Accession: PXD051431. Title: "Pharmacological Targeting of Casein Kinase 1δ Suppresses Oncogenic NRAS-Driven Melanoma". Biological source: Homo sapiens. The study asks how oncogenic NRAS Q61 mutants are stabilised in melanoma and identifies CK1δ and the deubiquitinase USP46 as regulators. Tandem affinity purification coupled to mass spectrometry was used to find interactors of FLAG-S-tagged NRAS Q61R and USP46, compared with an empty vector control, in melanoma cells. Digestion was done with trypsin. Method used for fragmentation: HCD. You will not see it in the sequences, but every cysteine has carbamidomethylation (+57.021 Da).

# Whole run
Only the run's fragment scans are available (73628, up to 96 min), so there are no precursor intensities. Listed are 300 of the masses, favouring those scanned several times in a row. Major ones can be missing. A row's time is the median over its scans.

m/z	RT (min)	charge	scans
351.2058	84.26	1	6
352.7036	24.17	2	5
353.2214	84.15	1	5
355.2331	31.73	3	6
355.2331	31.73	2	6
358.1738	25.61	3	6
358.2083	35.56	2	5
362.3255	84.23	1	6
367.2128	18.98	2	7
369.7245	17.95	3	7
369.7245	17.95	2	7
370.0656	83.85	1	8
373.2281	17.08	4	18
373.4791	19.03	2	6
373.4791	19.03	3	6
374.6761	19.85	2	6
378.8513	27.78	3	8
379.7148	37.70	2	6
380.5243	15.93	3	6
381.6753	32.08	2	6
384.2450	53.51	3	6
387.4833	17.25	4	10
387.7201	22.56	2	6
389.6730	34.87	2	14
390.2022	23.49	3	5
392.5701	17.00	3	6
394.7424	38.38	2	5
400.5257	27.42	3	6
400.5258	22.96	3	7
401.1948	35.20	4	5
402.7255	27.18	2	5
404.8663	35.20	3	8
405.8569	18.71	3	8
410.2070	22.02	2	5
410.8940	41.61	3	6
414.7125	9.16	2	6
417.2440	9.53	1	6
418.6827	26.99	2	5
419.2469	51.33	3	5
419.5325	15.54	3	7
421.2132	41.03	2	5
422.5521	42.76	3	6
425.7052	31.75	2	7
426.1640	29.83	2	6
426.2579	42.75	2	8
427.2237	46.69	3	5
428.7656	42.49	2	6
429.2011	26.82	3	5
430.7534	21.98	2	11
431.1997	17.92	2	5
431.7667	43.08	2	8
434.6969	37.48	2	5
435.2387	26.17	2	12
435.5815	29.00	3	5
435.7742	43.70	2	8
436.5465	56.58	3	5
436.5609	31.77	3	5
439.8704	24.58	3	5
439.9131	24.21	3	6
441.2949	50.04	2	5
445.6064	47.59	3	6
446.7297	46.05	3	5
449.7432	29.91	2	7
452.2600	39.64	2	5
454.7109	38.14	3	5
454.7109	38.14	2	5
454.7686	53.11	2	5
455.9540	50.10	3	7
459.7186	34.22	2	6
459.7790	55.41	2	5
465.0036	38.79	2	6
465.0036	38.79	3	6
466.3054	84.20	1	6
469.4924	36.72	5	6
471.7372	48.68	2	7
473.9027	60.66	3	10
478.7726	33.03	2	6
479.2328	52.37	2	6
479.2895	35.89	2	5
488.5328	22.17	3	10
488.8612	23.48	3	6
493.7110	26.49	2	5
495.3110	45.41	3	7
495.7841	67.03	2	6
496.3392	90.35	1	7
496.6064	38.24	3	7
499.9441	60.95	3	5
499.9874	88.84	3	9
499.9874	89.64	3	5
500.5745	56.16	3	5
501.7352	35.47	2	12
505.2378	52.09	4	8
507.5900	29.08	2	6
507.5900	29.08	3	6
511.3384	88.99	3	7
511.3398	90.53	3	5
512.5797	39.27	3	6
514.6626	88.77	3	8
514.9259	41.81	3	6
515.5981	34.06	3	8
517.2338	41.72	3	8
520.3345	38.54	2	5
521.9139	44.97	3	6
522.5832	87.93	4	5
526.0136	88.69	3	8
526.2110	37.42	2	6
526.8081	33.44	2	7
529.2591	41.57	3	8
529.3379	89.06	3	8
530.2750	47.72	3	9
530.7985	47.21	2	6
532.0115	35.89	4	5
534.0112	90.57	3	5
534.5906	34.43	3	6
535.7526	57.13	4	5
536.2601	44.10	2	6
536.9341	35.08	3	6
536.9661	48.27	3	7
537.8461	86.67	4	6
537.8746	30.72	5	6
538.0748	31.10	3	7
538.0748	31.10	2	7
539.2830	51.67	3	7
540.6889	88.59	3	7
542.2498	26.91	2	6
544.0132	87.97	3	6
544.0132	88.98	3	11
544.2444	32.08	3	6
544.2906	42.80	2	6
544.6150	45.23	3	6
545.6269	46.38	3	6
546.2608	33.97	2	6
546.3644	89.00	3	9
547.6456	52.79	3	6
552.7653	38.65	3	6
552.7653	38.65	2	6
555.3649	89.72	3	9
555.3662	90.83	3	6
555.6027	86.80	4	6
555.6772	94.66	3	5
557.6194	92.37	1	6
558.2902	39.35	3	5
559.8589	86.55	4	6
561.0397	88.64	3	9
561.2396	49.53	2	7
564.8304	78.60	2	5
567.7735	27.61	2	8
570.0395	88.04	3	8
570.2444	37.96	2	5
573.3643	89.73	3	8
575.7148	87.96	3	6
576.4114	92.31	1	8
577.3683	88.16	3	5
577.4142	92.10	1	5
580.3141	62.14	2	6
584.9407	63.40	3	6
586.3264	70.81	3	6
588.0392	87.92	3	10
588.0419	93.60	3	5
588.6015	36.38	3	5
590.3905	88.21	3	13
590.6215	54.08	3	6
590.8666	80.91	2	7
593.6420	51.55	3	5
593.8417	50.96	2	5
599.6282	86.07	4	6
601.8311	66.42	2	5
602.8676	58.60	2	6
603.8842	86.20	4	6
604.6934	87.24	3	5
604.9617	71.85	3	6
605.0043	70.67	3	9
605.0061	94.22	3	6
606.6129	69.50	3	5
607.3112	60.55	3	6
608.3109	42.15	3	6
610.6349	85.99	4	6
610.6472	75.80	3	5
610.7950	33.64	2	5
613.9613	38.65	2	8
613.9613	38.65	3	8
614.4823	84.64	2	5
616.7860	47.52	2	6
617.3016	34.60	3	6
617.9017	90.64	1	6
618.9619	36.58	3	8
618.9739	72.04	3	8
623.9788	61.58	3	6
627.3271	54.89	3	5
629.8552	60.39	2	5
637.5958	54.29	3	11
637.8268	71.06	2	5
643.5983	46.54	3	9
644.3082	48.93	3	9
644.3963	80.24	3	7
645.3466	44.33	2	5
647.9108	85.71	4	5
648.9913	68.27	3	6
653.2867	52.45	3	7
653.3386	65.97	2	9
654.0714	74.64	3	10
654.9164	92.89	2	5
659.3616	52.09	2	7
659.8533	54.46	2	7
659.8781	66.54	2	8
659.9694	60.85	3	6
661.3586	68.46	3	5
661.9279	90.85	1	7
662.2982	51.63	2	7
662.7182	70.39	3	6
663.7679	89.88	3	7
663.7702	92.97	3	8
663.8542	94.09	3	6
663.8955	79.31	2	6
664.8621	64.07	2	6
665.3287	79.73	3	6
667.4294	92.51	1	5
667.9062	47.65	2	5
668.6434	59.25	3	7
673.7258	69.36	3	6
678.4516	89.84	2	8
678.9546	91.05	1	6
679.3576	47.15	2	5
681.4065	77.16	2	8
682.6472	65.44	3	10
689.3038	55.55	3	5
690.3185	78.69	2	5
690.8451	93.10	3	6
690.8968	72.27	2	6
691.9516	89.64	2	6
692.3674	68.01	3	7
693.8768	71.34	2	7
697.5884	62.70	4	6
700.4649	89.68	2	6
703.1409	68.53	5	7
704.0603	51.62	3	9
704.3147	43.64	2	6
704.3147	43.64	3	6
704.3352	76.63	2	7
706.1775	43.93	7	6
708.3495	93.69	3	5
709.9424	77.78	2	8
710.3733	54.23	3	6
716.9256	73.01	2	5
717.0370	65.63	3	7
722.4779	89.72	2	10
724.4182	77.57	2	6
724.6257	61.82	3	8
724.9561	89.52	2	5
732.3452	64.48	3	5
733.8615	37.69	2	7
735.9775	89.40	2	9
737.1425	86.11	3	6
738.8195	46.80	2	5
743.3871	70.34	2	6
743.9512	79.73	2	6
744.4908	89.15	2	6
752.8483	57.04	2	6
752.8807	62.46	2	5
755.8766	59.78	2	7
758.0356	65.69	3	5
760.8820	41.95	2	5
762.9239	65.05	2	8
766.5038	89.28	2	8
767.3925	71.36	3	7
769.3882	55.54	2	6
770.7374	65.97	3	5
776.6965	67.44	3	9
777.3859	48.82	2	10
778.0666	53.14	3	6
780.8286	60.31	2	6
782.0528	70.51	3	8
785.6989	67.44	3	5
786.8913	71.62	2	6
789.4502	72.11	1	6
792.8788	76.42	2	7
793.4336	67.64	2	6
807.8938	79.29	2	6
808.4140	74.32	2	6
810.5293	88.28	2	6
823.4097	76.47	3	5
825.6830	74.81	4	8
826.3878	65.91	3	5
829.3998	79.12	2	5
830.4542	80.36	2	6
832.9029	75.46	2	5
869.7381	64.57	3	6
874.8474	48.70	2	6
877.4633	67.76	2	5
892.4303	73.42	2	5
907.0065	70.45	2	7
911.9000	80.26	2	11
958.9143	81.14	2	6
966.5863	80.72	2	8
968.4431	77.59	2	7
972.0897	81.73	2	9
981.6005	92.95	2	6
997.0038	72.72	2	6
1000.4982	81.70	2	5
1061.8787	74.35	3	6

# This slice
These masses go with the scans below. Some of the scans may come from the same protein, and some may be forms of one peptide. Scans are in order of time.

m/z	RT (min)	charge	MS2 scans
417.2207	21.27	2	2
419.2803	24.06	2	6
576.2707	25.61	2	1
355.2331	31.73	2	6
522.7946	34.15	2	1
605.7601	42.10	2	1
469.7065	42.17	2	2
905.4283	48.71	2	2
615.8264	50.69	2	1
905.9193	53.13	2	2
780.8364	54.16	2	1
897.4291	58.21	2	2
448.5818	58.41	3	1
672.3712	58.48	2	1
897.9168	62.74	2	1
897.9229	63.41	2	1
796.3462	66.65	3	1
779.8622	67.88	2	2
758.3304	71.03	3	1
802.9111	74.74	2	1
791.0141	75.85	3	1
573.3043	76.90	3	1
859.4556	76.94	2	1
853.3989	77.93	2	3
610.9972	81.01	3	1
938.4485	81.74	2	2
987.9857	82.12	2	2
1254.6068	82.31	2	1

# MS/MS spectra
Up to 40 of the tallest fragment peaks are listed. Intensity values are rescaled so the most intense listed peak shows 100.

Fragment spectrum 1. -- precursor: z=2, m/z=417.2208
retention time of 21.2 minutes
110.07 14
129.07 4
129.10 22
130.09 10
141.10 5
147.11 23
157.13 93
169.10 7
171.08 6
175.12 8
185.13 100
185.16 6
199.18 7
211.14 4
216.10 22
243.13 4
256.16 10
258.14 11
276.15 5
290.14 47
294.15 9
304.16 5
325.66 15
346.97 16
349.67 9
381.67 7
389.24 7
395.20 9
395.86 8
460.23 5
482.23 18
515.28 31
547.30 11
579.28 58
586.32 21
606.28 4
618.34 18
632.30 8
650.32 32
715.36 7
Peak assignments:
y1 +K: 147.11
y2 +E: 276.15
y3 +L: 389.24
y5 +SA: 547.30
y6 +A: 618.34
b2 +TN: 216.10
y1-H2O: 129.10
y1-NH3: 130.09
y2-H2O: 258.14
y7-NH3: 715.36
Plausible peptides:
- TNASALEK | high
Protein: Ubiquitin carboxyl-terminal hydrolase 46 (USP46, P62068)

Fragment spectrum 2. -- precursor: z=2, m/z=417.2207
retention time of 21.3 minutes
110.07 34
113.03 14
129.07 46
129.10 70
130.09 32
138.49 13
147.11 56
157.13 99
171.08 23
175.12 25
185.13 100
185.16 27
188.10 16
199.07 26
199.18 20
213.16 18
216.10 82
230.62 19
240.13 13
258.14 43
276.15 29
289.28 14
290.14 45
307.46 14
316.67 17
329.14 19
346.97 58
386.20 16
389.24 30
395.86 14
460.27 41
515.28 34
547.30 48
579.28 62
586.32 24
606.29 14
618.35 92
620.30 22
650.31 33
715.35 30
The same precursor as scan 1 and at about the same time. Shared peaks include scan 1's b2, y1, y2, y3, y5 and y6.
Peak assignments:
y1 +K: 147.11
y2 +E: 276.15
y3 +L: 389.24
y4 +A: 460.27
y5 +S: 547.30
y6 +A: 618.35
b2 +TN: 216.10
y1-H2O: 129.10
y1-NH3: 130.09
y2-H2O: 258.14
y7-NH3: 715.35
b2-NH3: 199.07
a2: 188.10
Plausible peptides:
- TNASALEK | high
Protein: Ubiquitin carboxyl-terminal hydrolase 46 (USP46, P62068)

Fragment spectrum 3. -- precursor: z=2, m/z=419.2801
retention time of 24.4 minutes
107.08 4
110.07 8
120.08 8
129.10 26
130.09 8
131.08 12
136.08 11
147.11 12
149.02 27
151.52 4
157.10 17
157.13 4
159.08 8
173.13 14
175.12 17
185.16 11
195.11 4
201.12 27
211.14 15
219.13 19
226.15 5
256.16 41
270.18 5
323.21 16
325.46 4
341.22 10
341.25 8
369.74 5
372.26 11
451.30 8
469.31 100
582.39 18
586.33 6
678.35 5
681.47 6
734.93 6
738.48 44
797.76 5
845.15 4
Peak assignments:
y1 +K: 147.11
y3 +PK: 372.26
y4 +P: 469.31
y5 +I: 582.39
y6 +V: 681.47
y7 +G: 738.48
y7(2+): 369.74
b2 +VG: 157.10
b3 +V: 256.16
y1-NH3: 130.09
a2: 129.10
internal PP: 195.11
internal IP: 211.14
internal PK: 226.15
internal GVI: 270.18
internal PPK: 323.21
Plausible peptides:
- VGVIPPKK | high
Protein: Ubiquitin carboxyl-terminal hydrolase 46 (USP46, P62068) (or a close relative)

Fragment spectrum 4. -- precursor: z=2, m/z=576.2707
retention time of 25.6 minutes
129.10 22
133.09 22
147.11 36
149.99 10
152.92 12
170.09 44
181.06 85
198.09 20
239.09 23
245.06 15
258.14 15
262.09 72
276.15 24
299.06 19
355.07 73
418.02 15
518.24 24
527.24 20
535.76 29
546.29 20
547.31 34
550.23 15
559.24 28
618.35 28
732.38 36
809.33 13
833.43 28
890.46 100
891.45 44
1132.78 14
Against scan 1, this peptide measures about 318.10 Da heavier. The peaks in common include scan 1's y1, y2, y5 and y6.
Peak assignments:
y1 +K: 147.11
y2 +E: 276.15
y5 +SAL: 547.31
y6 +A: 618.35
y7 +N: 732.38
y8 +T: 833.43
y9 +G: 890.46
b2 +NM[+15.9949]: 262.09
y1-H2O: 129.10
y2-H2O: 258.14
b2-CH4SO: 198.09
b2-NH3: 245.06
Plausible peptides:
- NM[+15.9949]GTNASALEK | high
Protein: Ubiquitin carboxyl-terminal hydrolase 46 (USP46, P62068)

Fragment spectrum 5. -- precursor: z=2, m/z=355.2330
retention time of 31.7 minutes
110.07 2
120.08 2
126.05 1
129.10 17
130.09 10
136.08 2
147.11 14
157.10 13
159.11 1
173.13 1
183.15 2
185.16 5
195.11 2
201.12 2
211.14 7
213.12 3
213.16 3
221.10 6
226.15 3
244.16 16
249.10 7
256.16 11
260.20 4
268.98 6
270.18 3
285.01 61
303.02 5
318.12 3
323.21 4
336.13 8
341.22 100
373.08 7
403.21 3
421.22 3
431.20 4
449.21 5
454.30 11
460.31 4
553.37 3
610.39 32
Relative to scan 3, this peptide measures about 128.09 Da lighter. The peaks in common include scan 3's b2, b3 and y1. Moved by the same mass: that scan's y3 to 244.16 (y2 here), y4 to 341.22 (y3 here), y5 to 454.30 (y4 here), y6 to 553.37 (y5 here), y7 to 610.39 (y6 here).
Peak assignments:
y1 +K: 147.11
y2 +P: 244.16
y3 +P: 341.22
y4 +I: 454.30
y5 +V: 553.37
y6 +G: 610.39
b2 +VG: 157.10
b3 +V: 256.16
y1-NH3: 130.09
y2-H2O: 226.15
y3-H2O: 323.21
a2: 129.10
internal IP-CO: 183.15
internal VI-CO: 185.16
internal PP: 195.11
internal IP: 211.14
internal VI: 213.16
internal GVI: 270.18
Plausible peptides:
- VGVIPPK | high
Protein: Ubiquitin carboxyl-terminal hydrolase 46 (USP46, P62068) (or a close relative)

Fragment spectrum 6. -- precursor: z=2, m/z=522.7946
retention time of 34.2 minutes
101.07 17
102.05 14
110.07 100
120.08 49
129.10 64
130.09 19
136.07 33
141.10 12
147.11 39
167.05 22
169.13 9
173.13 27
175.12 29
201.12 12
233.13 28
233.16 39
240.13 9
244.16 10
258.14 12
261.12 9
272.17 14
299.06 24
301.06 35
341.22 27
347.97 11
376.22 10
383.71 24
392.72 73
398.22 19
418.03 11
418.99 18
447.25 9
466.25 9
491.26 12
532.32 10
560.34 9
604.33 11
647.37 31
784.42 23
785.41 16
Peak assignments:
y1 +K: 147.11
y3 +TQ: 376.22
y4 +A: 447.25
y5 +I: 560.34
y6 +S: 647.37
y7 +H: 784.42
y7(2+): 392.72
y8(2+) +F: 466.25
b3 +LFH: 398.22
y1-H2O: 129.10
y1-NH3: 130.09
y2-NH3: 258.14
y7-H2O(2+): 383.71
a2: 233.16
internal SI-CO: 173.13
internal SI: 201.12
imm. Q: 101.07
imm. H: 110.07
imm. F: 120.08
Plausible peptides:
- LFHSIATQK | high
Protein: Ubiquitin carboxyl-terminal hydrolase 46 (USP46, P62068) (or a close relative)

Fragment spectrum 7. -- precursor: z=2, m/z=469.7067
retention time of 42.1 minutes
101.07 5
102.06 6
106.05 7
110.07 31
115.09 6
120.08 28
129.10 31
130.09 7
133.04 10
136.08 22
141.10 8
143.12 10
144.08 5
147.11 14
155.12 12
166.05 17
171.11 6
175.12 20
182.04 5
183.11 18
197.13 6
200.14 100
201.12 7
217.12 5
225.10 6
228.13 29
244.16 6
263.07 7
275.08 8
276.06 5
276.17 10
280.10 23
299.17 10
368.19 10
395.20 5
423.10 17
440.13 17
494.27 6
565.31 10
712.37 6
Peak assignments:
y1 +M[+15.9949]: 166.05
y2 +N: 280.10
y3 +C: 440.13
b2 +NI: 228.13
b3 +A: 299.17
y1-CH4SO: 102.06
y2-NH3: 263.07
y3-NH3: 423.10
b4-H2O: 368.19
a2: 200.14
internal SI-H2O: 183.11
internal SI: 201.12
internal CN: 275.08
imm. C(cam): 133.04
Plausible peptides:
- NIASICNM[+15.9949] | high
Protein: Ubiquitin carboxyl-terminal hydrolase 46 (USP46, P62068)

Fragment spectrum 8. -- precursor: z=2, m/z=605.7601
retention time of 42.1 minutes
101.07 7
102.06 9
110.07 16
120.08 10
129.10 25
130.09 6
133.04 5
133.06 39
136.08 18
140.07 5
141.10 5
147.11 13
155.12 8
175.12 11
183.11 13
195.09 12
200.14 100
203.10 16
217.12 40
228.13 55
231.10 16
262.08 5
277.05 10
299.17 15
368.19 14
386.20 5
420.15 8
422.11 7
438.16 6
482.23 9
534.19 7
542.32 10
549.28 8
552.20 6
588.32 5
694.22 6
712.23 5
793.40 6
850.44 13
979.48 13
Against scan 7, the neutral mass is about 272.11 Da heavier. Shared peaks include scan 7's b2 and b3. Shifted by that mass: scan 7's y1 to 438.16 (y4 here), y2 to 552.20 (y5 here), y3 to 712.23 (y6 here).
Peak assignments:
y1 +N: 133.06
y4 +M[+15.9949]GT: 438.16
y5 +N: 552.20
y6 +C: 712.23
b2 +NI: 228.13
b3 +A: 299.17
b4 +S: 386.20
y4-H2O: 420.15
y5-H2O: 534.19
y6-H2O: 694.22
b4-H2O: 368.19
a2: 200.14
internal NM[+15.9949]: 262.08
internal CNM[+15.9949]: 422.11
imm. C(cam): 133.04
Plausible peptides:
- NIASICNM[+15.9949]GTN | high
Protein: Ubiquitin carboxyl-terminal hydrolase 46 (USP46, P62068)

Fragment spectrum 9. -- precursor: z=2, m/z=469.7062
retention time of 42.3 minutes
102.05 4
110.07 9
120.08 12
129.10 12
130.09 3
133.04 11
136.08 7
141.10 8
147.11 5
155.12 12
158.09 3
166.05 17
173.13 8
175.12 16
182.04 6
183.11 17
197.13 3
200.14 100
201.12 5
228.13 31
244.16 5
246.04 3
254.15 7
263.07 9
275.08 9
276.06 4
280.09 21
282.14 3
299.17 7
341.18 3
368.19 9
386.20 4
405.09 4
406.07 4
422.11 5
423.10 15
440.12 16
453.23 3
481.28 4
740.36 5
The same precursor as scan 7 and at about the same time. Recurring here: scan 7's b2, b3, y1, y2 and y3.
Peak assignments:
y1 +M[+15.9949]: 166.05
y2 +N: 280.09
y3 +C: 440.12
b2 +NI: 228.13
b3 +A: 299.17
b4 +S: 386.20
y1-CH4SO: 102.05
y2-NH3: 263.07
y3-H2O: 422.11
y3-NH3: 423.10
b3-NH3: 282.14
b4-H2O: 368.19
b5-H2O: 481.28
a2: 200.14
internal SI-CO: 173.13
internal SI-H2O: 183.11
internal SI: 201.12
internal CN: 275.08
imm. C(cam): 133.04
Plausible peptides:
- NIASICNM[+15.9949] | high
Protein: Ubiquitin carboxyl-terminal hydrolase 46 (USP46, P62068)

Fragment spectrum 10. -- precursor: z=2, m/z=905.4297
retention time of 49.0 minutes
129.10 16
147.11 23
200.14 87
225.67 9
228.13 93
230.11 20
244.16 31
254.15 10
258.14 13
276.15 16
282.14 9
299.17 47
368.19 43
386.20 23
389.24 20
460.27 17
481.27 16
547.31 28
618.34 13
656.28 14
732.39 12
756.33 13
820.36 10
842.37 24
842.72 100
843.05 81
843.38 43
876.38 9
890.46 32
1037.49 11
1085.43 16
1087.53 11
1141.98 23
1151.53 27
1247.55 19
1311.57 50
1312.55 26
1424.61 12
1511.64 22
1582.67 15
Against scan 8, the neutral mass is about 599.34 Da heavier. The peaks in common include that scan's b2, b3 and b4. Shifted by that mass: scan 8's y1 to 732.39 (y7 here), y4 to 1037.49 (y10 here), y5 to 1151.53 (y11 here), y6 to 1311.57 (y12 here).
Peak assignments:
y1 +K: 147.11
y2 +E: 276.15
y3 +L: 389.24
y4 +A: 460.27
y5 +S: 547.31
y6 +A: 618.34
y7 +N: 732.39
y9 +GT: 890.46
y10 +M[+15.9949]: 1037.49
y11 +N: 1151.53
y12 +C: 1311.57
b2 +NI: 228.13
b3 +A: 299.17
b4 +S: 386.20
y1-H2O: 129.10
y2-H2O: 258.14
y11-CH4SO: 1087.53
b3-NH3: 282.14
b4-H2O: 368.19
b5-H2O: 481.27
a2: 200.14
internal ASA: 230.11
Plausible peptides:
- NIASICNM[+15.9949]GTNASALEK | high
Protein: Ubiquitin carboxyl-terminal hydrolase 46 (USP46, P62068)

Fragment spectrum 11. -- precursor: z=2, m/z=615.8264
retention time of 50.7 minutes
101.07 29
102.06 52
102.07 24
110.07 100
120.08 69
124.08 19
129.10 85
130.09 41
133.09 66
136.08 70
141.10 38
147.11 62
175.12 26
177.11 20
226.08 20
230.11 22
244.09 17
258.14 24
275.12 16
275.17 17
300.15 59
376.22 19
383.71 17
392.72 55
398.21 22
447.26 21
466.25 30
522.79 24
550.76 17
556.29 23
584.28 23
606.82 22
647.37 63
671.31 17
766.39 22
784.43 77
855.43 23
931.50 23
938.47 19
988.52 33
Against scan 6, the neutral mass is about 186.06 Da heavier. Shared peaks include that scan's y1, y3, y4, y6, y7, y7(2+) and y8(2+). Shifted by that mass: that scan's b3 to 584.28 (b5 here).
Peak assignments:
y1 +K: 147.11
y2 +Q: 275.17
y3 +T: 376.22
y4 +A: 447.26
y6 +SI: 647.37
y7 +H: 784.43
y7(2+): 392.72
y8 +F: 931.50
y8(2+): 466.25
y9(2+) +L: 522.79
b3 +ADL: 300.15
b5 +FH: 584.28
b6 +S: 671.31
b8 +IA: 855.43
y1-H2O: 129.10
y1-NH3: 130.09
y2-NH3: 258.14
y7-H2O(2+): 383.71
b7-H2O: 766.39
b9-H2O: 938.47
a5: 556.29
parent-H2O(2+): 606.82
internal TQ: 230.11
imm. Q: 101.07
imm. H: 110.07
imm. F: 120.08
Plausible peptides:
- ADLFHSIATQK | high
Protein: Ubiquitin carboxyl-terminal hydrolase 46 (USP46, P62068) (or a close relative)

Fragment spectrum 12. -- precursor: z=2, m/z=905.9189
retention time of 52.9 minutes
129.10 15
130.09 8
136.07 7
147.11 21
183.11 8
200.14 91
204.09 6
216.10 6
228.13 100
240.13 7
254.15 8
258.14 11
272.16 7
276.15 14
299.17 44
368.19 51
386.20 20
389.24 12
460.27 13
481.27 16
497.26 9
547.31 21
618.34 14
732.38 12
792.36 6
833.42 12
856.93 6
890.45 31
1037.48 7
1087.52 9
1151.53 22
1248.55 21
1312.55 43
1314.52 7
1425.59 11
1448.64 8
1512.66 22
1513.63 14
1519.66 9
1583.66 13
Against scan 10, the neutral mass is about 0.98 Da heavier. Recurring here: scan 10's y2, y3, y4, y5, y6, y7, y9 and y10. Moved by the same mass: scan 10's y12 to 1312.55.
Peak assignments:
y1 +K: 147.11
y2 +E: 276.15
y3 +L: 389.24
y4 +A: 460.27
y5 +S: 547.31
y6 +A: 618.34
y7 +N: 732.38
y9 +GT: 890.45
y10 +M[+15.9949]: 1037.48
y12 +CN[+0.9840]: 1312.55
y14 +SI: 1512.66
y15(2+) +A: 792.36
b2 +NI: 228.13
b3 +A: 299.17
b4 +S: 386.20
y1-H2O: 129.10
y1-NH3: 130.09
y2-H2O: 258.14
y12-CH4SO: 1248.55
b4-H2O: 368.19
b5-H2O: 481.27
a2: 200.14
internal TN: 216.10
internal IAS-H2O: 254.15
internal IAS: 272.16
Plausible peptides:
- NIASICN[+0.9840]M[+15.9949]GTNASALEK | high
Protein: Ubiquitin carboxyl-terminal hydrolase 46 (USP46, P62068)

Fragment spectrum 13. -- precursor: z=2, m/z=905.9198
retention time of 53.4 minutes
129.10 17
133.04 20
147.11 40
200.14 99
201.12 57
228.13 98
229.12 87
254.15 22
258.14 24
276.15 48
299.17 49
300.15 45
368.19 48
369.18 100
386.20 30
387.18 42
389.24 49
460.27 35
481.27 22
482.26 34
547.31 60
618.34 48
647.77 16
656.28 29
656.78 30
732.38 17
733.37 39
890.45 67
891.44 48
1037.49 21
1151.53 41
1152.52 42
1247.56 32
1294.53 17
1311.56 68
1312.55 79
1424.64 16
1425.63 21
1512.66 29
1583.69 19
The same precursor as scan 12. Recurring here: that scan's y4, y5, y6, y7, y9, y10, y12 and y14.
Peak assignments:
y1 +K: 147.11
y2 +E: 276.15
y3 +L: 389.24
y4 +A: 460.27
y5 +S: 547.31
y6 +A: 618.34
y7 +N: 732.38
y9 +GT: 890.45
y10 +M[+15.9949]: 1037.49
y11 +N[+0.9840]: 1152.52
y12 +C: 1312.55
y12(2+): 656.78
y13 +I: 1425.63
y14 +S: 1512.66
y15 +A: 1583.69
b2 +NI: 228.13
b3 +A: 299.17
b4 +S: 386.20
y1-H2O: 129.10
y2-H2O: 258.14
y12-H2O: 1294.53
y12-H2O(2+): 647.77
b4-H2O: 368.19
b4-NH3: 369.18
b5-H2O: 481.27
b5-NH3: 482.26
a2: 200.14
internal SI: 201.12
imm. C(cam): 133.04
Plausible peptides:
- NIASICN[+0.9840]M[+15.9949]GTNASALEK | medium
Protein: Ubiquitin carboxyl-terminal hydrolase 46 (USP46, P62068), if the peptide is right

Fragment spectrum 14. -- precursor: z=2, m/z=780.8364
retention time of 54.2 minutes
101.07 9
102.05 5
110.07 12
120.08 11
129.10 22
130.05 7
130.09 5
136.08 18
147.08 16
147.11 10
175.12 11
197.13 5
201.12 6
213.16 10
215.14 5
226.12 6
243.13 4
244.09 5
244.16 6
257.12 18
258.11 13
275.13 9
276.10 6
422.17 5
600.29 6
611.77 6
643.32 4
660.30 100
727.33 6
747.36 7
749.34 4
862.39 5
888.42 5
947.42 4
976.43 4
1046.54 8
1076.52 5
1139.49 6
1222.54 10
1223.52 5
Peak assignments:
y1 +Q: 147.08
y2 +Q: 275.13
y3 +M[+15.9949]: 422.17
b5: 600.29
b6 +F: 747.36
b7 +D: 862.39
b8 +N: 976.43
b9 +Y: 1139.49
y1-NH3: 130.05
y2-H2O: 257.12
y2-NH3: 258.11
b10-CH4SO: 1222.54
imm. Q: 101.07
imm. E: 102.05
imm. F: 120.08
imm. Y: 136.08
Plausible peptides:
- KENDLFDNYM[+15.9949]QQ | high
Protein: Ubiquitin carboxyl-terminal hydrolase 46 (USP46, P62068)

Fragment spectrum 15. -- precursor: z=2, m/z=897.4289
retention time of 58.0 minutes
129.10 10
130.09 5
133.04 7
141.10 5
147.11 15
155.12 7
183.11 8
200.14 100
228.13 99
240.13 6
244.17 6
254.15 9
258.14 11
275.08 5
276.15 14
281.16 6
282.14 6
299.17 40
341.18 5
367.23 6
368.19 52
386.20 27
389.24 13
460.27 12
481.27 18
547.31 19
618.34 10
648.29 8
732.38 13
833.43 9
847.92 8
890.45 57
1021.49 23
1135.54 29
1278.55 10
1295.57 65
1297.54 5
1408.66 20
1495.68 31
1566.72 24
Against scan 10, this peptide measures about 16.00 Da lighter. The peaks in common include that scan's y1, y2, y3, y4, y5, y6, y7 and y9. Shifted by that mass: that scan's y10 to 1021.49, y11 to 1135.54, y12 to 1295.57.
Peak assignments:
y1 +K: 147.11
y2 +E: 276.15
y3 +L: 389.24
y4 +A: 460.27
y5 +S: 547.31
y6 +A: 618.34
y7 +N: 732.38
y8 +T: 833.43
y9 +G: 890.45
y10 +M: 1021.49
y11 +N: 1135.54
y12 +C: 1295.57
y12(2+): 648.29
y13 +I: 1408.66
y14 +S: 1495.68
y15 +A: 1566.72
b2 +NI: 228.13
b3 +A: 299.17
b4 +S: 386.20
y1-H2O: 129.10
y1-NH3: 130.09
y2-H2O: 258.14
b3-H2O: 281.16
b3-NH3: 282.14
b4-H2O: 368.19
b5-H2O: 481.27
a2: 200.14
internal CN: 275.08
imm. C(cam): 133.04
Plausible peptides:
- NIASICNMGTNASALEK | high
Protein: Ubiquitin carboxyl-terminal hydrolase 46 (USP46, P62068)

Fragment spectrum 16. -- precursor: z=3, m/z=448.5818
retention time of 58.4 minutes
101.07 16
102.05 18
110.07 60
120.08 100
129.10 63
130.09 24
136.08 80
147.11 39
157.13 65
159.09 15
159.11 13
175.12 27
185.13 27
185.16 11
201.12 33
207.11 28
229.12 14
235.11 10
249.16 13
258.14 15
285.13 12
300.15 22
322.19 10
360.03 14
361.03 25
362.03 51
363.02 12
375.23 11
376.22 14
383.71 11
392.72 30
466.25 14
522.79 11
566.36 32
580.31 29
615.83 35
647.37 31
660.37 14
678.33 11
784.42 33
Compared with scan 11, the neutral mass is about 113.09 Da heavier. Shared peaks include that scan's y1, y3, y6, y7, y7(2+), y8(2+) and y9(2+).
Peak assignments:
y1 +K: 147.11
y3 +TQ: 376.22
y6 +SIA: 647.37
y7 +H: 784.42
y7(2+): 392.72
y8(2+) +F: 466.25
y9(2+) +L: 522.79
y10(2+) +D: 580.31
y11(2+) +A: 615.83
b2 +LA: 185.13
b3 +D: 300.15
y1-H2O: 129.10
y1-NH3: 130.09
y2-NH3: 258.14
y7-H2O(2+): 383.71
a2: 157.13
internal SI: 201.12
internal DL: 229.12
internal FH: 285.13
imm. Q: 101.07
imm. H: 110.07
imm. F: 120.08
Plausible peptides:
- LADLFHSIATQK | high
Protein: Ubiquitin carboxyl-terminal hydrolase 46 (USP46, P62068) (or a close relative)

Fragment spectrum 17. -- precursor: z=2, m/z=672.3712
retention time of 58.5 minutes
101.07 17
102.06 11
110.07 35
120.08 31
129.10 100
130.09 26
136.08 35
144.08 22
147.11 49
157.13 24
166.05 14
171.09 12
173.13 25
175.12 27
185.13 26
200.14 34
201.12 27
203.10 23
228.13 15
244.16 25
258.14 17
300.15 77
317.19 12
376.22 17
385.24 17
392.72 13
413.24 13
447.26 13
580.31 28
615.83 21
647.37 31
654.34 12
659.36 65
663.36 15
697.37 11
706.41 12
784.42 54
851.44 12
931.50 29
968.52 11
Same neutral mass as scan 16, in a different charge state and at about the same time. Shared peaks include scan 16's b3, y1, y3, y6, y7, y7(2+), y10(2+) and y11(2+).
Peak assignments:
y1 +K: 147.11
y3 +TQ: 376.22
y6 +SIA: 647.37
y7 +H: 784.42
y7(2+): 392.72
y8 +F: 931.50
y10(2+) +DL: 580.31
y11(2+) +A: 615.83
b2 +LA: 185.13
b3 +D: 300.15
b4 +L: 413.24
b6 +FH: 697.37
b9 +SIA: 968.52
y1-H2O: 129.10
y1-NH3: 130.09
y2-NH3: 258.14
a2: 157.13
a4: 385.24
parent-H2O(2+): 663.36
internal SI-CO: 173.13
internal SI: 201.12
imm. Q: 101.07
imm. H: 110.07
imm. F: 120.08
Plausible peptides:
- LADLFHSIATQK | high
Protein: Ubiquitin carboxyl-terminal hydrolase 46 (USP46, P62068) (or a close relative)

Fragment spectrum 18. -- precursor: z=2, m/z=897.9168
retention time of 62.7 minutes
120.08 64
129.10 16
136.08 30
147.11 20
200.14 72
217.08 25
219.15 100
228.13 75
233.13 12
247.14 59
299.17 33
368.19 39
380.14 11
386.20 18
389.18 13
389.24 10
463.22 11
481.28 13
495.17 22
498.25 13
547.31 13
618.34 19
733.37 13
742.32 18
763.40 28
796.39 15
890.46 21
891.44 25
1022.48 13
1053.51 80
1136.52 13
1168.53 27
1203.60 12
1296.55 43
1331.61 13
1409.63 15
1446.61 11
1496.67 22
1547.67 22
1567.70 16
Compared with scan 15, the neutral mass is about 0.98 Da heavier. Recurring here: scan 15's b2, b3, b4, y1, y3, y5 and y6. Moved by the same mass: scan 15's y7 to 733.37, y9 to 891.44, y10 to 1022.48, y11 to 1136.52, y12 to 1296.55.
Peak assignments:
y1 +K: 147.11
y3 +LE: 389.24
y5 +SA: 547.31
y6 +A: 618.34
y7 +N[+0.9840]: 733.37
y9 +GT: 891.44
y10 +M: 1022.48
y11 +N: 1136.52
y12 +C: 1296.55
y13 +I: 1409.63
y14 +S: 1496.67
y15 +A: 1567.70
b2 +NI: 228.13
b3 +A: 299.17
b4 +S: 386.20
y1-H2O: 129.10
b4-H2O: 368.19
b5-H2O: 481.28
a2: 200.14
internal TN[+0.9840]: 217.08
Plausible peptides:
- NIASICNMGTN[+0.9840]ASALEK | high
Protein: Ubiquitin carboxyl-terminal hydrolase 46 (USP46, P62068)

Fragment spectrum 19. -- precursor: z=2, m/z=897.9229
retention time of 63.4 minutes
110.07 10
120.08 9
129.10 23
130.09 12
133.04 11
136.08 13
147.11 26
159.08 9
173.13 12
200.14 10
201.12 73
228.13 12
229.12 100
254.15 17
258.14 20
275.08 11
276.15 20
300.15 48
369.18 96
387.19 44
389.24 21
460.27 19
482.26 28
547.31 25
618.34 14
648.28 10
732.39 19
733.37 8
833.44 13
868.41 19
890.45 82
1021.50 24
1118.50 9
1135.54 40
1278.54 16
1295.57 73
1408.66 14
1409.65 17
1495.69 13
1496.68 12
The same precursor as scan 18. A modification may sit on another residue here, which would move the fragments between the two sites. Recurring here: that scan's y1, y3, y5 and y6.
Peak assignments:
y1 +K: 147.11
y2 +E: 276.15
y3 +L: 389.24
y4 +A: 460.27
y5 +S: 547.31
y6 +A: 618.34
y7 +N: 732.39
y8 +T: 833.44
y9 +G: 890.45
y10 +M: 1021.50
y11 +N: 1135.54
y12 +C: 1295.57
y12(2+): 648.28
y13 +I: 1408.66
y14 +S: 1495.69
b2 +N[+0.9840]I: 229.12
b3 +A: 300.15
b4 +S: 387.19
y1-H2O: 129.10
y1-NH3: 130.09
y2-H2O: 258.14
y12-NH3: 1278.54
b4-H2O: 369.18
b5-H2O: 482.26
a2: 201.12
internal AS: 159.08
internal CN: 275.08
imm. C(cam): 133.04
y13 13C: 1409.65
Plausible peptides:
- N[+0.9840]IASICNMGTNASALEK | high
Protein: Ubiquitin carboxyl-terminal hydrolase 46 (USP46, P62068)

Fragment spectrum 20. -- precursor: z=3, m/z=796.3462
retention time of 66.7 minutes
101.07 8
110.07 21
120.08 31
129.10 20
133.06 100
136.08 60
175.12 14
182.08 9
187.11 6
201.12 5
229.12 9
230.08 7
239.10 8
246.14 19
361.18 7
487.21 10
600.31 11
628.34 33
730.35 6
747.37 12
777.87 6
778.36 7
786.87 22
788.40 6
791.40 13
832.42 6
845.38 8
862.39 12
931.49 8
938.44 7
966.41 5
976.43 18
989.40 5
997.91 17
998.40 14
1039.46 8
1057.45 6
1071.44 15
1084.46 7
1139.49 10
Against scan 14, this peptide measures about 826.36 Da heavier. Recurring here: scan 14's b6, b7, b8 and b9.
Peak assignments:
y1 +N: 133.06
y2 +L: 246.14
y6: 730.35
y7 +D: 845.38
b4: 487.21
b6 +LF: 747.37
b7 +D: 862.39
b8 +N: 976.43
b9 +Y: 1139.49
b16(2+): 997.91
b17(2+) +F: 1071.44
y2-NH3: 229.12
y9-NH3: 1084.46
b16-NH3(2+): 989.40
internal ND: 230.08
imm. Q: 101.07
imm. H: 110.07
imm. F: 120.08
imm. Y: 136.08
Plausible peptides:
- KENDLFDNYM[+15.9949]QQDAHEFLN | high
Protein: Ubiquitin carboxyl-terminal hydrolase 46 (USP46, P62068)

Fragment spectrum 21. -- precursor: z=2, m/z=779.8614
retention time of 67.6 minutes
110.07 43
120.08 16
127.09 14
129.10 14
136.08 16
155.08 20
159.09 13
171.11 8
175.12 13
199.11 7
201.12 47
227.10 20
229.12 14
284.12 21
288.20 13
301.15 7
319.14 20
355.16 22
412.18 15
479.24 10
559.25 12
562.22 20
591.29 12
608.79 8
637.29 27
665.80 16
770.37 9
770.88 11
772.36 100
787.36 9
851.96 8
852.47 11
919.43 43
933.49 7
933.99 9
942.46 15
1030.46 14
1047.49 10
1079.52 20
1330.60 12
Peak assignments:
y2 +HY: 319.14
y4 +NE: 562.22
y6 +PI: 772.36
y7 +F: 919.43
y8 +Q: 1047.49
y10(2+) +PE: 637.29
y11 +G: 1330.60
y11(2+): 665.80
b2 +DI: 229.12
b7: 787.36
y8-NH3: 1030.46
a2: 201.12
internal GP-CO: 127.09
internal GP: 155.08
internal IG: 171.11
internal PE-CO: 199.11
internal PE: 227.10
internal GPE: 284.12
internal PEQ: 355.16
internal GPEQ: 412.18
internal PINEH: 591.29
imm. H: 110.07
imm. F: 120.08
imm. Y: 136.08
Plausible peptides:
- DIGPEQFPINEHY | high
Protein: Ubiquitin carboxyl-terminal hydrolase 46 (USP46, P62068)

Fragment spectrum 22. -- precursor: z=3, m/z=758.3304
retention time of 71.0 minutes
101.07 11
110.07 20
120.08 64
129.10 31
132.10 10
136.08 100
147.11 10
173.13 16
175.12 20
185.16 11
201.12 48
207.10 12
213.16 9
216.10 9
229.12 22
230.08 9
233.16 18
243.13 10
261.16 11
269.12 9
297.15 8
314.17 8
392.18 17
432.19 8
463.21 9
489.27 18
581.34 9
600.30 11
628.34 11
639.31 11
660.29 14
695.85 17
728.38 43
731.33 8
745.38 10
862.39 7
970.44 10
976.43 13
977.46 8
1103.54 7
Relative to scan 20, this peptide measures about 114.05 Da lighter. The peaks in common include scan 20's b7 and b8. Shifted by that mass: scan 20's y2 to 132.10 (y1 here), y7 to 731.33 (y6 here).
Peak assignments:
y1 +L: 132.10
y6: 731.33
b5: 600.30
b7 +FD: 862.39
b8 +N: 976.43
y2-H2O: 261.16
y8-NH3: 970.44
imm. Q: 101.07
imm. H: 110.07
imm. F: 120.08
imm. Y: 136.08
Plausible peptides:
- KENDLFDNYM[+15.9949]QQDAHEFL | fairly high
Protein: Ubiquitin carboxyl-terminal hydrolase 46 (USP46, P62068)

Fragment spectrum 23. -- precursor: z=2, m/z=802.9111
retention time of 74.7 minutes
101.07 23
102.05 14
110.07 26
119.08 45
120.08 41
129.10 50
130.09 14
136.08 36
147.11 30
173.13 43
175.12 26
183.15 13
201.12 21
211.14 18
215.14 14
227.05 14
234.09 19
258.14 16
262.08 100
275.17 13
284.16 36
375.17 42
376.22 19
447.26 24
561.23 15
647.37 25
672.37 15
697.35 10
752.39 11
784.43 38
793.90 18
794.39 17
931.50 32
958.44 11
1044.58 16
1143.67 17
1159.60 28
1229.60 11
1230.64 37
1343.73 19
Relative to scan 17, this peptide measures about 261.08 Da heavier. Shared peaks include that scan's y1, y3, y6, y7 and y8. Shifted by that mass: scan 17's b3 to 561.23 (b5 here), b6 to 958.44 (b8 here), b9 to 1229.60 (b11 here).
Peak assignments:
y1 +K: 147.11
y2 +Q: 275.17
y3 +T: 376.22
y4 +A: 447.26
y6 +SI: 647.37
y7 +H: 784.43
y8 +F: 931.50
y9 +L: 1044.58
y10 +D: 1159.60
y11 +A: 1230.64
y12 +L: 1343.73
y12(2+): 672.37
y13(2+) +C: 752.39
b2 +TC: 262.08
b3 +L: 375.17
b5 +AD: 561.23
b8 +LFH: 958.44
b11 +SIA: 1229.60
y1-H2O: 129.10
y1-NH3: 130.09
y2-NH3: 258.14
a2: 234.09
parent-H2O(2+): 793.90
parent-NH3(2+): 794.39
internal SI-CO: 173.13
internal SI: 201.12
imm. Q: 101.07
imm. H: 110.07
imm. F: 120.08
Plausible peptides:
- TCLADLFHSIATQK | high
Protein: Ubiquitin carboxyl-terminal hydrolase 46 (USP46, P62068) (or a close relative)

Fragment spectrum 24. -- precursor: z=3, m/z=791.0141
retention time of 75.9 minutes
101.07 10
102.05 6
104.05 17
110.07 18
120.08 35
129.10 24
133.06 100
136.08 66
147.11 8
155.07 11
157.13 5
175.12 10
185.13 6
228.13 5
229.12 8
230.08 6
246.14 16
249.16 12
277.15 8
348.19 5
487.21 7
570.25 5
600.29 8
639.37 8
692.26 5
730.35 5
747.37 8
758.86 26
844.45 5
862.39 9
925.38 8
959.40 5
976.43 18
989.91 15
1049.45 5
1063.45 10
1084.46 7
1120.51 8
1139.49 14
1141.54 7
Relative to scan 20, this peptide measures about 16.00 Da lighter. Recurring here: scan 20's b4, b6, b7, b8, b9, y1, y2 and y6. Moved by the same mass, divided by the ion's charge: scan 20's b16(2+) to 989.91, b17(2+) to 1063.45.
Peak assignments:
y1 +N: 133.06
y2 +L: 246.14
y6: 730.35
b4: 487.21
b5 +L: 600.29
b6 +F: 747.37
b7 +D: 862.39
b8 +N: 976.43
b9 +Y: 1139.49
b9(2+): 570.25
b15(2+): 925.38
b16(2+) +E: 989.91
b17(2+) +F: 1063.45
y2-H2O: 228.13
y2-NH3: 229.12
y9-NH3: 1084.46
b8-NH3: 959.40
internal ND: 230.08
imm. Q: 101.07
imm. E: 102.05
imm. M: 104.05
imm. H: 110.07
imm. F: 120.08
imm. Y: 136.08
Plausible peptides:
- KENDLFDNYMQQDAHEFLN | high
Protein: Ubiquitin carboxyl-terminal hydrolase 46 (USP46, P62068)

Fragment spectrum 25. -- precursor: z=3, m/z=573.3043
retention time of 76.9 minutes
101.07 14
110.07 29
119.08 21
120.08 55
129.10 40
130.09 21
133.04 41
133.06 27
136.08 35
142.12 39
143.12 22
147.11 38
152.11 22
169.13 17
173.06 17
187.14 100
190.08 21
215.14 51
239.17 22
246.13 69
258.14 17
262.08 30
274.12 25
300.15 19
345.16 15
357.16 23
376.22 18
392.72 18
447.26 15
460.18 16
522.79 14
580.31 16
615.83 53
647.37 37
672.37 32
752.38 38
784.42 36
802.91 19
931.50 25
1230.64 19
Compared with scan 23, the neutral mass is about 113.08 Da heavier. Recurring here: scan 23's y3, y4, y6, y7, y8, y11, y12(2+) and y13(2+).
Peak assignments:
y1 +K: 147.11
y3 +TQ: 376.22
y4 +A: 447.26
y6 +SI: 647.37
y7 +H: 784.42
y7(2+): 392.72
y8 +F: 931.50
y9(2+) +L: 522.79
y10(2+) +D: 580.31
y11 +A: 1230.64
y11(2+): 615.83
y12(2+) +L: 672.37
y13(2+) +C: 752.38
y14(2+) +T: 802.91
b2 +LT: 215.14
y1-H2O: 129.10
y1-NH3: 130.09
y2-NH3: 258.14
b3-H2O: 357.16
a2: 187.14
internal CL-CO: 246.13
internal TC: 262.08
internal CL: 274.12
internal LAD: 300.15
internal CLA: 345.16
internal CLAD: 460.18
imm. Q: 101.07
imm. H: 110.07
imm. F: 120.08
imm. C(cam): 133.04
Plausible peptides:
- LTCLADLFHSIATQK | high
Protein: Ubiquitin carboxyl-terminal hydrolase 46 (USP46, P62068) (or a close relative)

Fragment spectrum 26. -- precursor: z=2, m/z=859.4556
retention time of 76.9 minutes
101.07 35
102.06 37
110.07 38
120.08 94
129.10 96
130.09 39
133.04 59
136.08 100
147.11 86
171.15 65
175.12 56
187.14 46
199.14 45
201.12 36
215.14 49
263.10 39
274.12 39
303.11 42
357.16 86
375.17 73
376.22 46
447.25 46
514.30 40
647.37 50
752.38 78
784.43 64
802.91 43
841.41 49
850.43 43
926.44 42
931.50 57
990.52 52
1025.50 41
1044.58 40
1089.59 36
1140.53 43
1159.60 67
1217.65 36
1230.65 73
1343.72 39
Same neutral mass as scan 25, at another charge and at about the same time. Recurring here: that scan's y3, y4, y6, y7, y8, y11, y13(2+) and y14(2+).
Peak assignments:
y1 +K: 147.11
y3 +TQ: 376.22
y4 +A: 447.25
y6 +SI: 647.37
y7 +H: 784.43
y8 +F: 931.50
y9 +L: 1044.58
y10 +D: 1159.60
y11 +A: 1230.65
y12 +L: 1343.72
y13(2+) +C: 752.38
y14(2+) +T: 802.91
b2 +LT: 215.14
b3 +C: 375.17
y1-H2O: 129.10
y1-NH3: 130.09
b3-H2O: 357.16
b10-H2O: 1140.53
a2: 187.14
parent-H2O(2+): 850.43
internal SI: 201.12
internal CL: 274.12
imm. Q: 101.07
imm. H: 110.07
imm. F: 120.08
imm. C(cam): 133.04
Plausible peptides:
- LTCLADLFHSIATQK | high
Protein: Ubiquitin carboxyl-terminal hydrolase 46 (USP46, P62068) (or a close relative)

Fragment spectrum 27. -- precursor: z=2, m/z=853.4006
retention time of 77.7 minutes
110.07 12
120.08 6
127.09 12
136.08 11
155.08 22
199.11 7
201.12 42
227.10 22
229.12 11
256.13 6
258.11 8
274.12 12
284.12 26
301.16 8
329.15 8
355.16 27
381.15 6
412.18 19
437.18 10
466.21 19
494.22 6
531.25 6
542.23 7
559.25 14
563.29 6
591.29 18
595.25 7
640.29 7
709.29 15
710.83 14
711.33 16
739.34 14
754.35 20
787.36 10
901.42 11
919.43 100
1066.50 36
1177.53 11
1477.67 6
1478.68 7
Relative to scan 21, the neutral mass is about 147.08 Da heavier. The peaks in common include that scan's b2 and b7. Shifted by that mass, divided by the ion's charge: scan 21's y2 to 466.21 (y3 here), y4 to 709.29 (y5 here), y6 to 919.43 (y7 here), y7 to 1066.50 (y8 here), y10(2+) to 710.83 (y11(2+) here).
Peak assignments:
y2 +YF: 329.15
y3 +H: 466.21
y4 +E: 595.25
y5 +N: 709.29
y7 +PI: 919.43
y8 +F: 1066.50
y11(2+) +PEQ: 710.83
y12 +G: 1477.67
y12(2+): 739.34
b2 +DI: 229.12
b6: 640.29
b7 +F: 787.36
y7-H2O: 901.42
y9-NH3: 1177.53
b5-H2O: 494.22
a2: 201.12
internal GP-CO: 127.09
internal GP: 155.08
internal PE-CO: 199.11
internal PE: 227.10
internal EQ: 258.11
internal GPE: 284.12
internal PEQ: 355.16
internal NEH: 381.15
internal GPEQ: 412.18
internal PINEH: 591.29
internal PINEHY: 754.35
imm. H: 110.07
imm. F: 120.08
imm. Y: 136.08
y11(2+) 13C: 711.33
y12 13C: 1478.68
Plausible peptides:
- DIGPEQFPINEHYF | high
Protein: Ubiquitin carboxyl-terminal hydrolase 46 (USP46, P62068)

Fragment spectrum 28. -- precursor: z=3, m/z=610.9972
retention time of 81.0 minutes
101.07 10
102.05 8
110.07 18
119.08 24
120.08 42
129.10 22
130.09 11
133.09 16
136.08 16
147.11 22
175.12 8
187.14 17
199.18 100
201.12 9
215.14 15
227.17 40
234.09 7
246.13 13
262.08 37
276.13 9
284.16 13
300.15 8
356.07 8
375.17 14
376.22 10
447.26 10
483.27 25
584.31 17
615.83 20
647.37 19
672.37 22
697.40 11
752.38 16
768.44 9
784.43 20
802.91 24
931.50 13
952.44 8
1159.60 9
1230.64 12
Against scan 26, this peptide measures about 113.07 Da heavier. The peaks in common include scan 26's y4, y6, y7, y8, y10, y11, y13(2+) and y14(2+).
Peak assignments:
y1 +K: 147.11
y3 +TQ: 376.22
y4 +A: 447.26
y6 +SI: 647.37
y7 +H: 784.43
y8 +F: 931.50
y10 +DL: 1159.60
y11 +A: 1230.64
y11(2+): 615.83
y13(2+) +CL: 752.38
y14(2+) +T: 802.91
b2 +LL: 227.17
b6: 672.37
y1-H2O: 129.10
y1-NH3: 130.09
a2: 199.18
internal LT-CO: 187.14
internal SI: 201.12
internal LT: 215.14
internal TC-CO: 234.09
internal TC: 262.08
internal LAD: 300.15
internal LTC: 375.17
imm. Q: 101.07
imm. H: 110.07
imm. F: 120.08
Plausible peptides:
- LLTCLADLFHSIATQK | high
Protein: Ubiquitin carboxyl-terminal hydrolase 46 (USP46, P62068) (or a close relative)

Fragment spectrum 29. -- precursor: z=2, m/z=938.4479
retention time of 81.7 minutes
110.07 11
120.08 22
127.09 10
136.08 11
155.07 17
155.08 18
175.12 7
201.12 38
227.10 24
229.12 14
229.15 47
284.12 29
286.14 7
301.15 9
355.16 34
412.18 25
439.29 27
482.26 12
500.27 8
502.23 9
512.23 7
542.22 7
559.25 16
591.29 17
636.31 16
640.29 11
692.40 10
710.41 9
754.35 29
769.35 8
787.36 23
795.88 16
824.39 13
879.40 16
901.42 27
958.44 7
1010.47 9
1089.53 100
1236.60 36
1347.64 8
Relative to scan 27, the neutral mass is about 170.09 Da heavier. The peaks in common include scan 27's b2, b6 and b7. Shifted by that mass, divided by the ion's charge: that scan's y3 to 636.31 (y5 here), y5 to 879.40 (y7 here), y7 to 1089.53 (y9 here), y8 to 1236.60 (y10 here), y11(2+) to 795.88 (y13(2+) here).
Peak assignments:
y5: 636.31
y7 +NE: 879.40
y9 +PI: 1089.53
y10 +F: 1236.60
y13(2+) +PEQ: 795.88
y14(2+) +G: 824.39
b2 +DI: 229.12
b3 +G: 286.14
b5 +PE: 512.23
b6 +Q: 640.29
b7 +F: 787.36
y11-NH3: 1347.64
b7-H2O: 769.35
a2: 201.12
internal GP-CO: 127.09
internal GP: 155.08
internal PE: 227.10
internal GPE: 284.12
internal PEQ: 355.16
internal GPEQ: 412.18
internal PEQF: 502.23
internal PINEH: 591.29
internal PINEHY: 754.35
imm. H: 110.07
imm. F: 120.08
imm. Y: 136.08
Plausible peptides:
- DIGPEQFPINEHYFGL | fairly high
Protein: Ubiquitin carboxyl-terminal hydrolase 46 (USP46, P62068)

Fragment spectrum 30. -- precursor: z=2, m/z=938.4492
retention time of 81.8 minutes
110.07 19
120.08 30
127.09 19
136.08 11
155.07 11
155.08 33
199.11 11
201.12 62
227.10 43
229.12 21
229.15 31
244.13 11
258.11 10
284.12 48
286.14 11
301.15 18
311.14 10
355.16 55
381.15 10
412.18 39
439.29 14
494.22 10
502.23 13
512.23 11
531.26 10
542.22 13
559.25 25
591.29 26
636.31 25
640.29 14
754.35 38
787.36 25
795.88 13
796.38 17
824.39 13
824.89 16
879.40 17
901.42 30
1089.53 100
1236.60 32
Same precursor as scan 29 and at about the same time. Shared peaks include that scan's b6, b7, y5, y7, y9, y10, y13(2+) and y14(2+).
Peak assignments:
y5: 636.31
y7 +NE: 879.40
y9 +PI: 1089.53
y10 +F: 1236.60
y13(2+) +PEQ: 795.88
y14(2+) +G: 824.39
b2 +DI: 229.12
b3 +G: 286.14
b5 +PE: 512.23
b6 +Q: 640.29
b7 +F: 787.36
b5-H2O: 494.22
a2: 201.12
internal GP-CO: 127.09
internal GP: 155.08
internal PE-CO: 199.11
internal PE: 227.10
internal EQ: 258.11
internal GPE: 284.12
internal YF: 311.14
internal PEQ: 355.16
internal NEH: 381.15
internal GPEQ: 412.18
internal PEQF: 502.23
internal PINEH: 591.29
internal PINEHY: 754.35
imm. H: 110.07
imm. F: 120.08
imm. Y: 136.08
y13(2+) 13C: 796.38
y14(2+) 13C: 824.89
Plausible peptides:
- DIGPEQFPINEHYFGL | fairly high
Protein: Ubiquitin carboxyl-terminal hydrolase 46 (USP46, P62068)

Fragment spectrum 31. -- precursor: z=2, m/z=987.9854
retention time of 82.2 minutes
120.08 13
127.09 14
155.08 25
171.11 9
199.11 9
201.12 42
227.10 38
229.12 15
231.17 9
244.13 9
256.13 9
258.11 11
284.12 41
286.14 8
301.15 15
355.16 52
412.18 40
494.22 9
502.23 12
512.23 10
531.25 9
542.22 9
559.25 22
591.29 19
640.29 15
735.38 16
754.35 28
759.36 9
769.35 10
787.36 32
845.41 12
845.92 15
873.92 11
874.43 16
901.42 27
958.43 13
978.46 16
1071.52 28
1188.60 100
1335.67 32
Relative to scan 30, the neutral mass is about 99.07 Da heavier. The peaks in common include that scan's b2, b3, b5, b6 and b7. Moved by the same mass, divided by the ion's charge: scan 30's y5 to 735.38 (y6 here), y7 to 978.46 (y8 here), y9 to 1188.60 (y10 here), y10 to 1335.67 (y11 here), y13(2+) to 845.41 (y14(2+) here).
Peak assignments:
y2 +LV: 231.17
y6: 735.38
y8 +NE: 978.46
y10 +PI: 1188.60
y11 +F: 1335.67
y14(2+) +PEQ: 845.41
y15(2+) +G: 873.92
b2 +DI: 229.12
b3 +G: 286.14
b5 +PE: 512.23
b6 +Q: 640.29
b7 +F: 787.36
b5-H2O: 494.22
b7-H2O: 769.35
a2: 201.12
a7: 759.36
internal GP-CO: 127.09
internal GP: 155.08
internal IG: 171.11
internal PE-CO: 199.11
internal PE: 227.10
internal EQ: 258.11
internal GPE: 284.12
internal PEQ: 355.16
internal GPEQ: 412.18
internal PEQF: 502.23
internal PINEH: 591.29
internal PINEHY: 754.35
imm. F: 120.08
y14(2+) 13C: 845.92
y15(2+) 13C: 874.43
Plausible peptides:
- DIGPEQFPINEHYFGLV | high
Protein: Ubiquitin carboxyl-terminal hydrolase 46 (USP46, P62068)

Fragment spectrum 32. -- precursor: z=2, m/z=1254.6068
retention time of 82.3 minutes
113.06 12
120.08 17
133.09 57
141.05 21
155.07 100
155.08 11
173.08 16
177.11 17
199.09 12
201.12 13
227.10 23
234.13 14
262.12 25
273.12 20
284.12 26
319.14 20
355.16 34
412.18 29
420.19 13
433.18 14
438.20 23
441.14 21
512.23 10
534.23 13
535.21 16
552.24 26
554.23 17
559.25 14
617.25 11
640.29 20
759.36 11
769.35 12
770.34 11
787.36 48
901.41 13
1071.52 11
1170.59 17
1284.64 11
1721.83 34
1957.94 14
Relative to scan 31, the neutral mass is about 533.24 Da heavier. Shared peaks include that scan's b5, b6 and b7. Shifted by that mass: scan 31's y10 to 1721.83 (y15 here).
Peak assignments:
y4: 438.20
y5 +N: 552.24
y15: 1721.83
b5: 512.23
b6 +Q: 640.29
b7 +F: 787.36
y3-H2O: 273.12
y4-H2O: 420.19
y5-H2O: 534.23
y5-NH3: 535.21
b7-H2O: 769.35
a2: 201.12
a7: 759.36
internal GPE: 284.12
internal NFG: 319.14
internal PEQ: 355.16
internal GPEQ: 412.18
internal NFGN: 433.18
imm. F: 120.08
Plausible peptides:
- DIGPEQFPINEHYFGLVNFGNT | low
Protein: Ubiquitin carboxyl-terminal hydrolase 46 (USP46, P62068), if the peptide is right

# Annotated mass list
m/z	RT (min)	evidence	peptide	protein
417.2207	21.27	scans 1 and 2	TNASALEK	USP46
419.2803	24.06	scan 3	VGVIPPKK	USP46 (or a close relative)
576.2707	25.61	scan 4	NM[+15.9949]GTNASALEK	USP46
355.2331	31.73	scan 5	VGVIPPK	USP46 (or a close relative)
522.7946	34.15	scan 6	LFHSIATQK	USP46 (or a close relative)
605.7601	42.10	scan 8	NIASICNM[+15.9949]GTN	USP46
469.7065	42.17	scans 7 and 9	NIASICNM[+15.9949]	USP46
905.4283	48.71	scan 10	NIASICNM[+15.9949]GTNASALEK	USP46
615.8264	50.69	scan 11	ADLFHSIATQK	USP46 (or a close relative)
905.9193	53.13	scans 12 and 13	NIASICN[+0.9840]M[+15.9949]GTNASALEK	USP46
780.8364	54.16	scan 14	KENDLFDNYM[+15.9949]QQ	USP46
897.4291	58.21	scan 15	NIASICNMGTNASALEK	USP46
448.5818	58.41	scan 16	LADLFHSIATQK	USP46 (or a close relative)
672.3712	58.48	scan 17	LADLFHSIATQK	USP46 (or a close relative)
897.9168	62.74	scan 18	NIASICNMGTN[+0.9840]ASALEK	USP46
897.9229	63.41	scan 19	N[+0.9840]IASICNMGTNASALEK	USP46
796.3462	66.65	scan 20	KENDLFDNYM[+15.9949]QQDAHEFLN	USP46
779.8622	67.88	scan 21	DIGPEQFPINEHY	USP46
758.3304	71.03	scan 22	KENDLFDNYM[+15.9949]QQDAHEFL	USP46
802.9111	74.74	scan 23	TCLADLFHSIATQK	USP46 (or a close relative)
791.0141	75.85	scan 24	KENDLFDNYMQQDAHEFLN	USP46
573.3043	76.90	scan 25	LTCLADLFHSIATQK	USP46 (or a close relative)
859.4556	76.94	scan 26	LTCLADLFHSIATQK	USP46 (or a close relative)
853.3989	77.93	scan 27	DIGPEQFPINEHYF	USP46
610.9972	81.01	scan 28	LLTCLADLFHSIATQK	USP46 (or a close relative)
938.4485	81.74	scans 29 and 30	DIGPEQFPINEHYFGL	USP46
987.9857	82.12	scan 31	DIGPEQFPINEHYFGLV	USP46
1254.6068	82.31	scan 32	DIGPEQFPINEHYFGLVNFGNT (uncertain)	USP46, if the peptide is right

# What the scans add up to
- Scans 1, 2, 3, 4, 5, 6, 7, 8, 9, 10, 11, 12, 14, 15, 16, 17, 18, 19, 20, 21, 22, 23, 24, 25, 26, 27, 28, 29, 30 and 31: 20 peptides of Ubiquitin carboxyl-terminal hydrolase 46 (USP46, P62068). These scans cover residues 5-38, 76-91, 94-101 and 108-126 of its 366 residues. 8 of the peptides could also come from a close relative. Scans 13 and 32 may belong here too.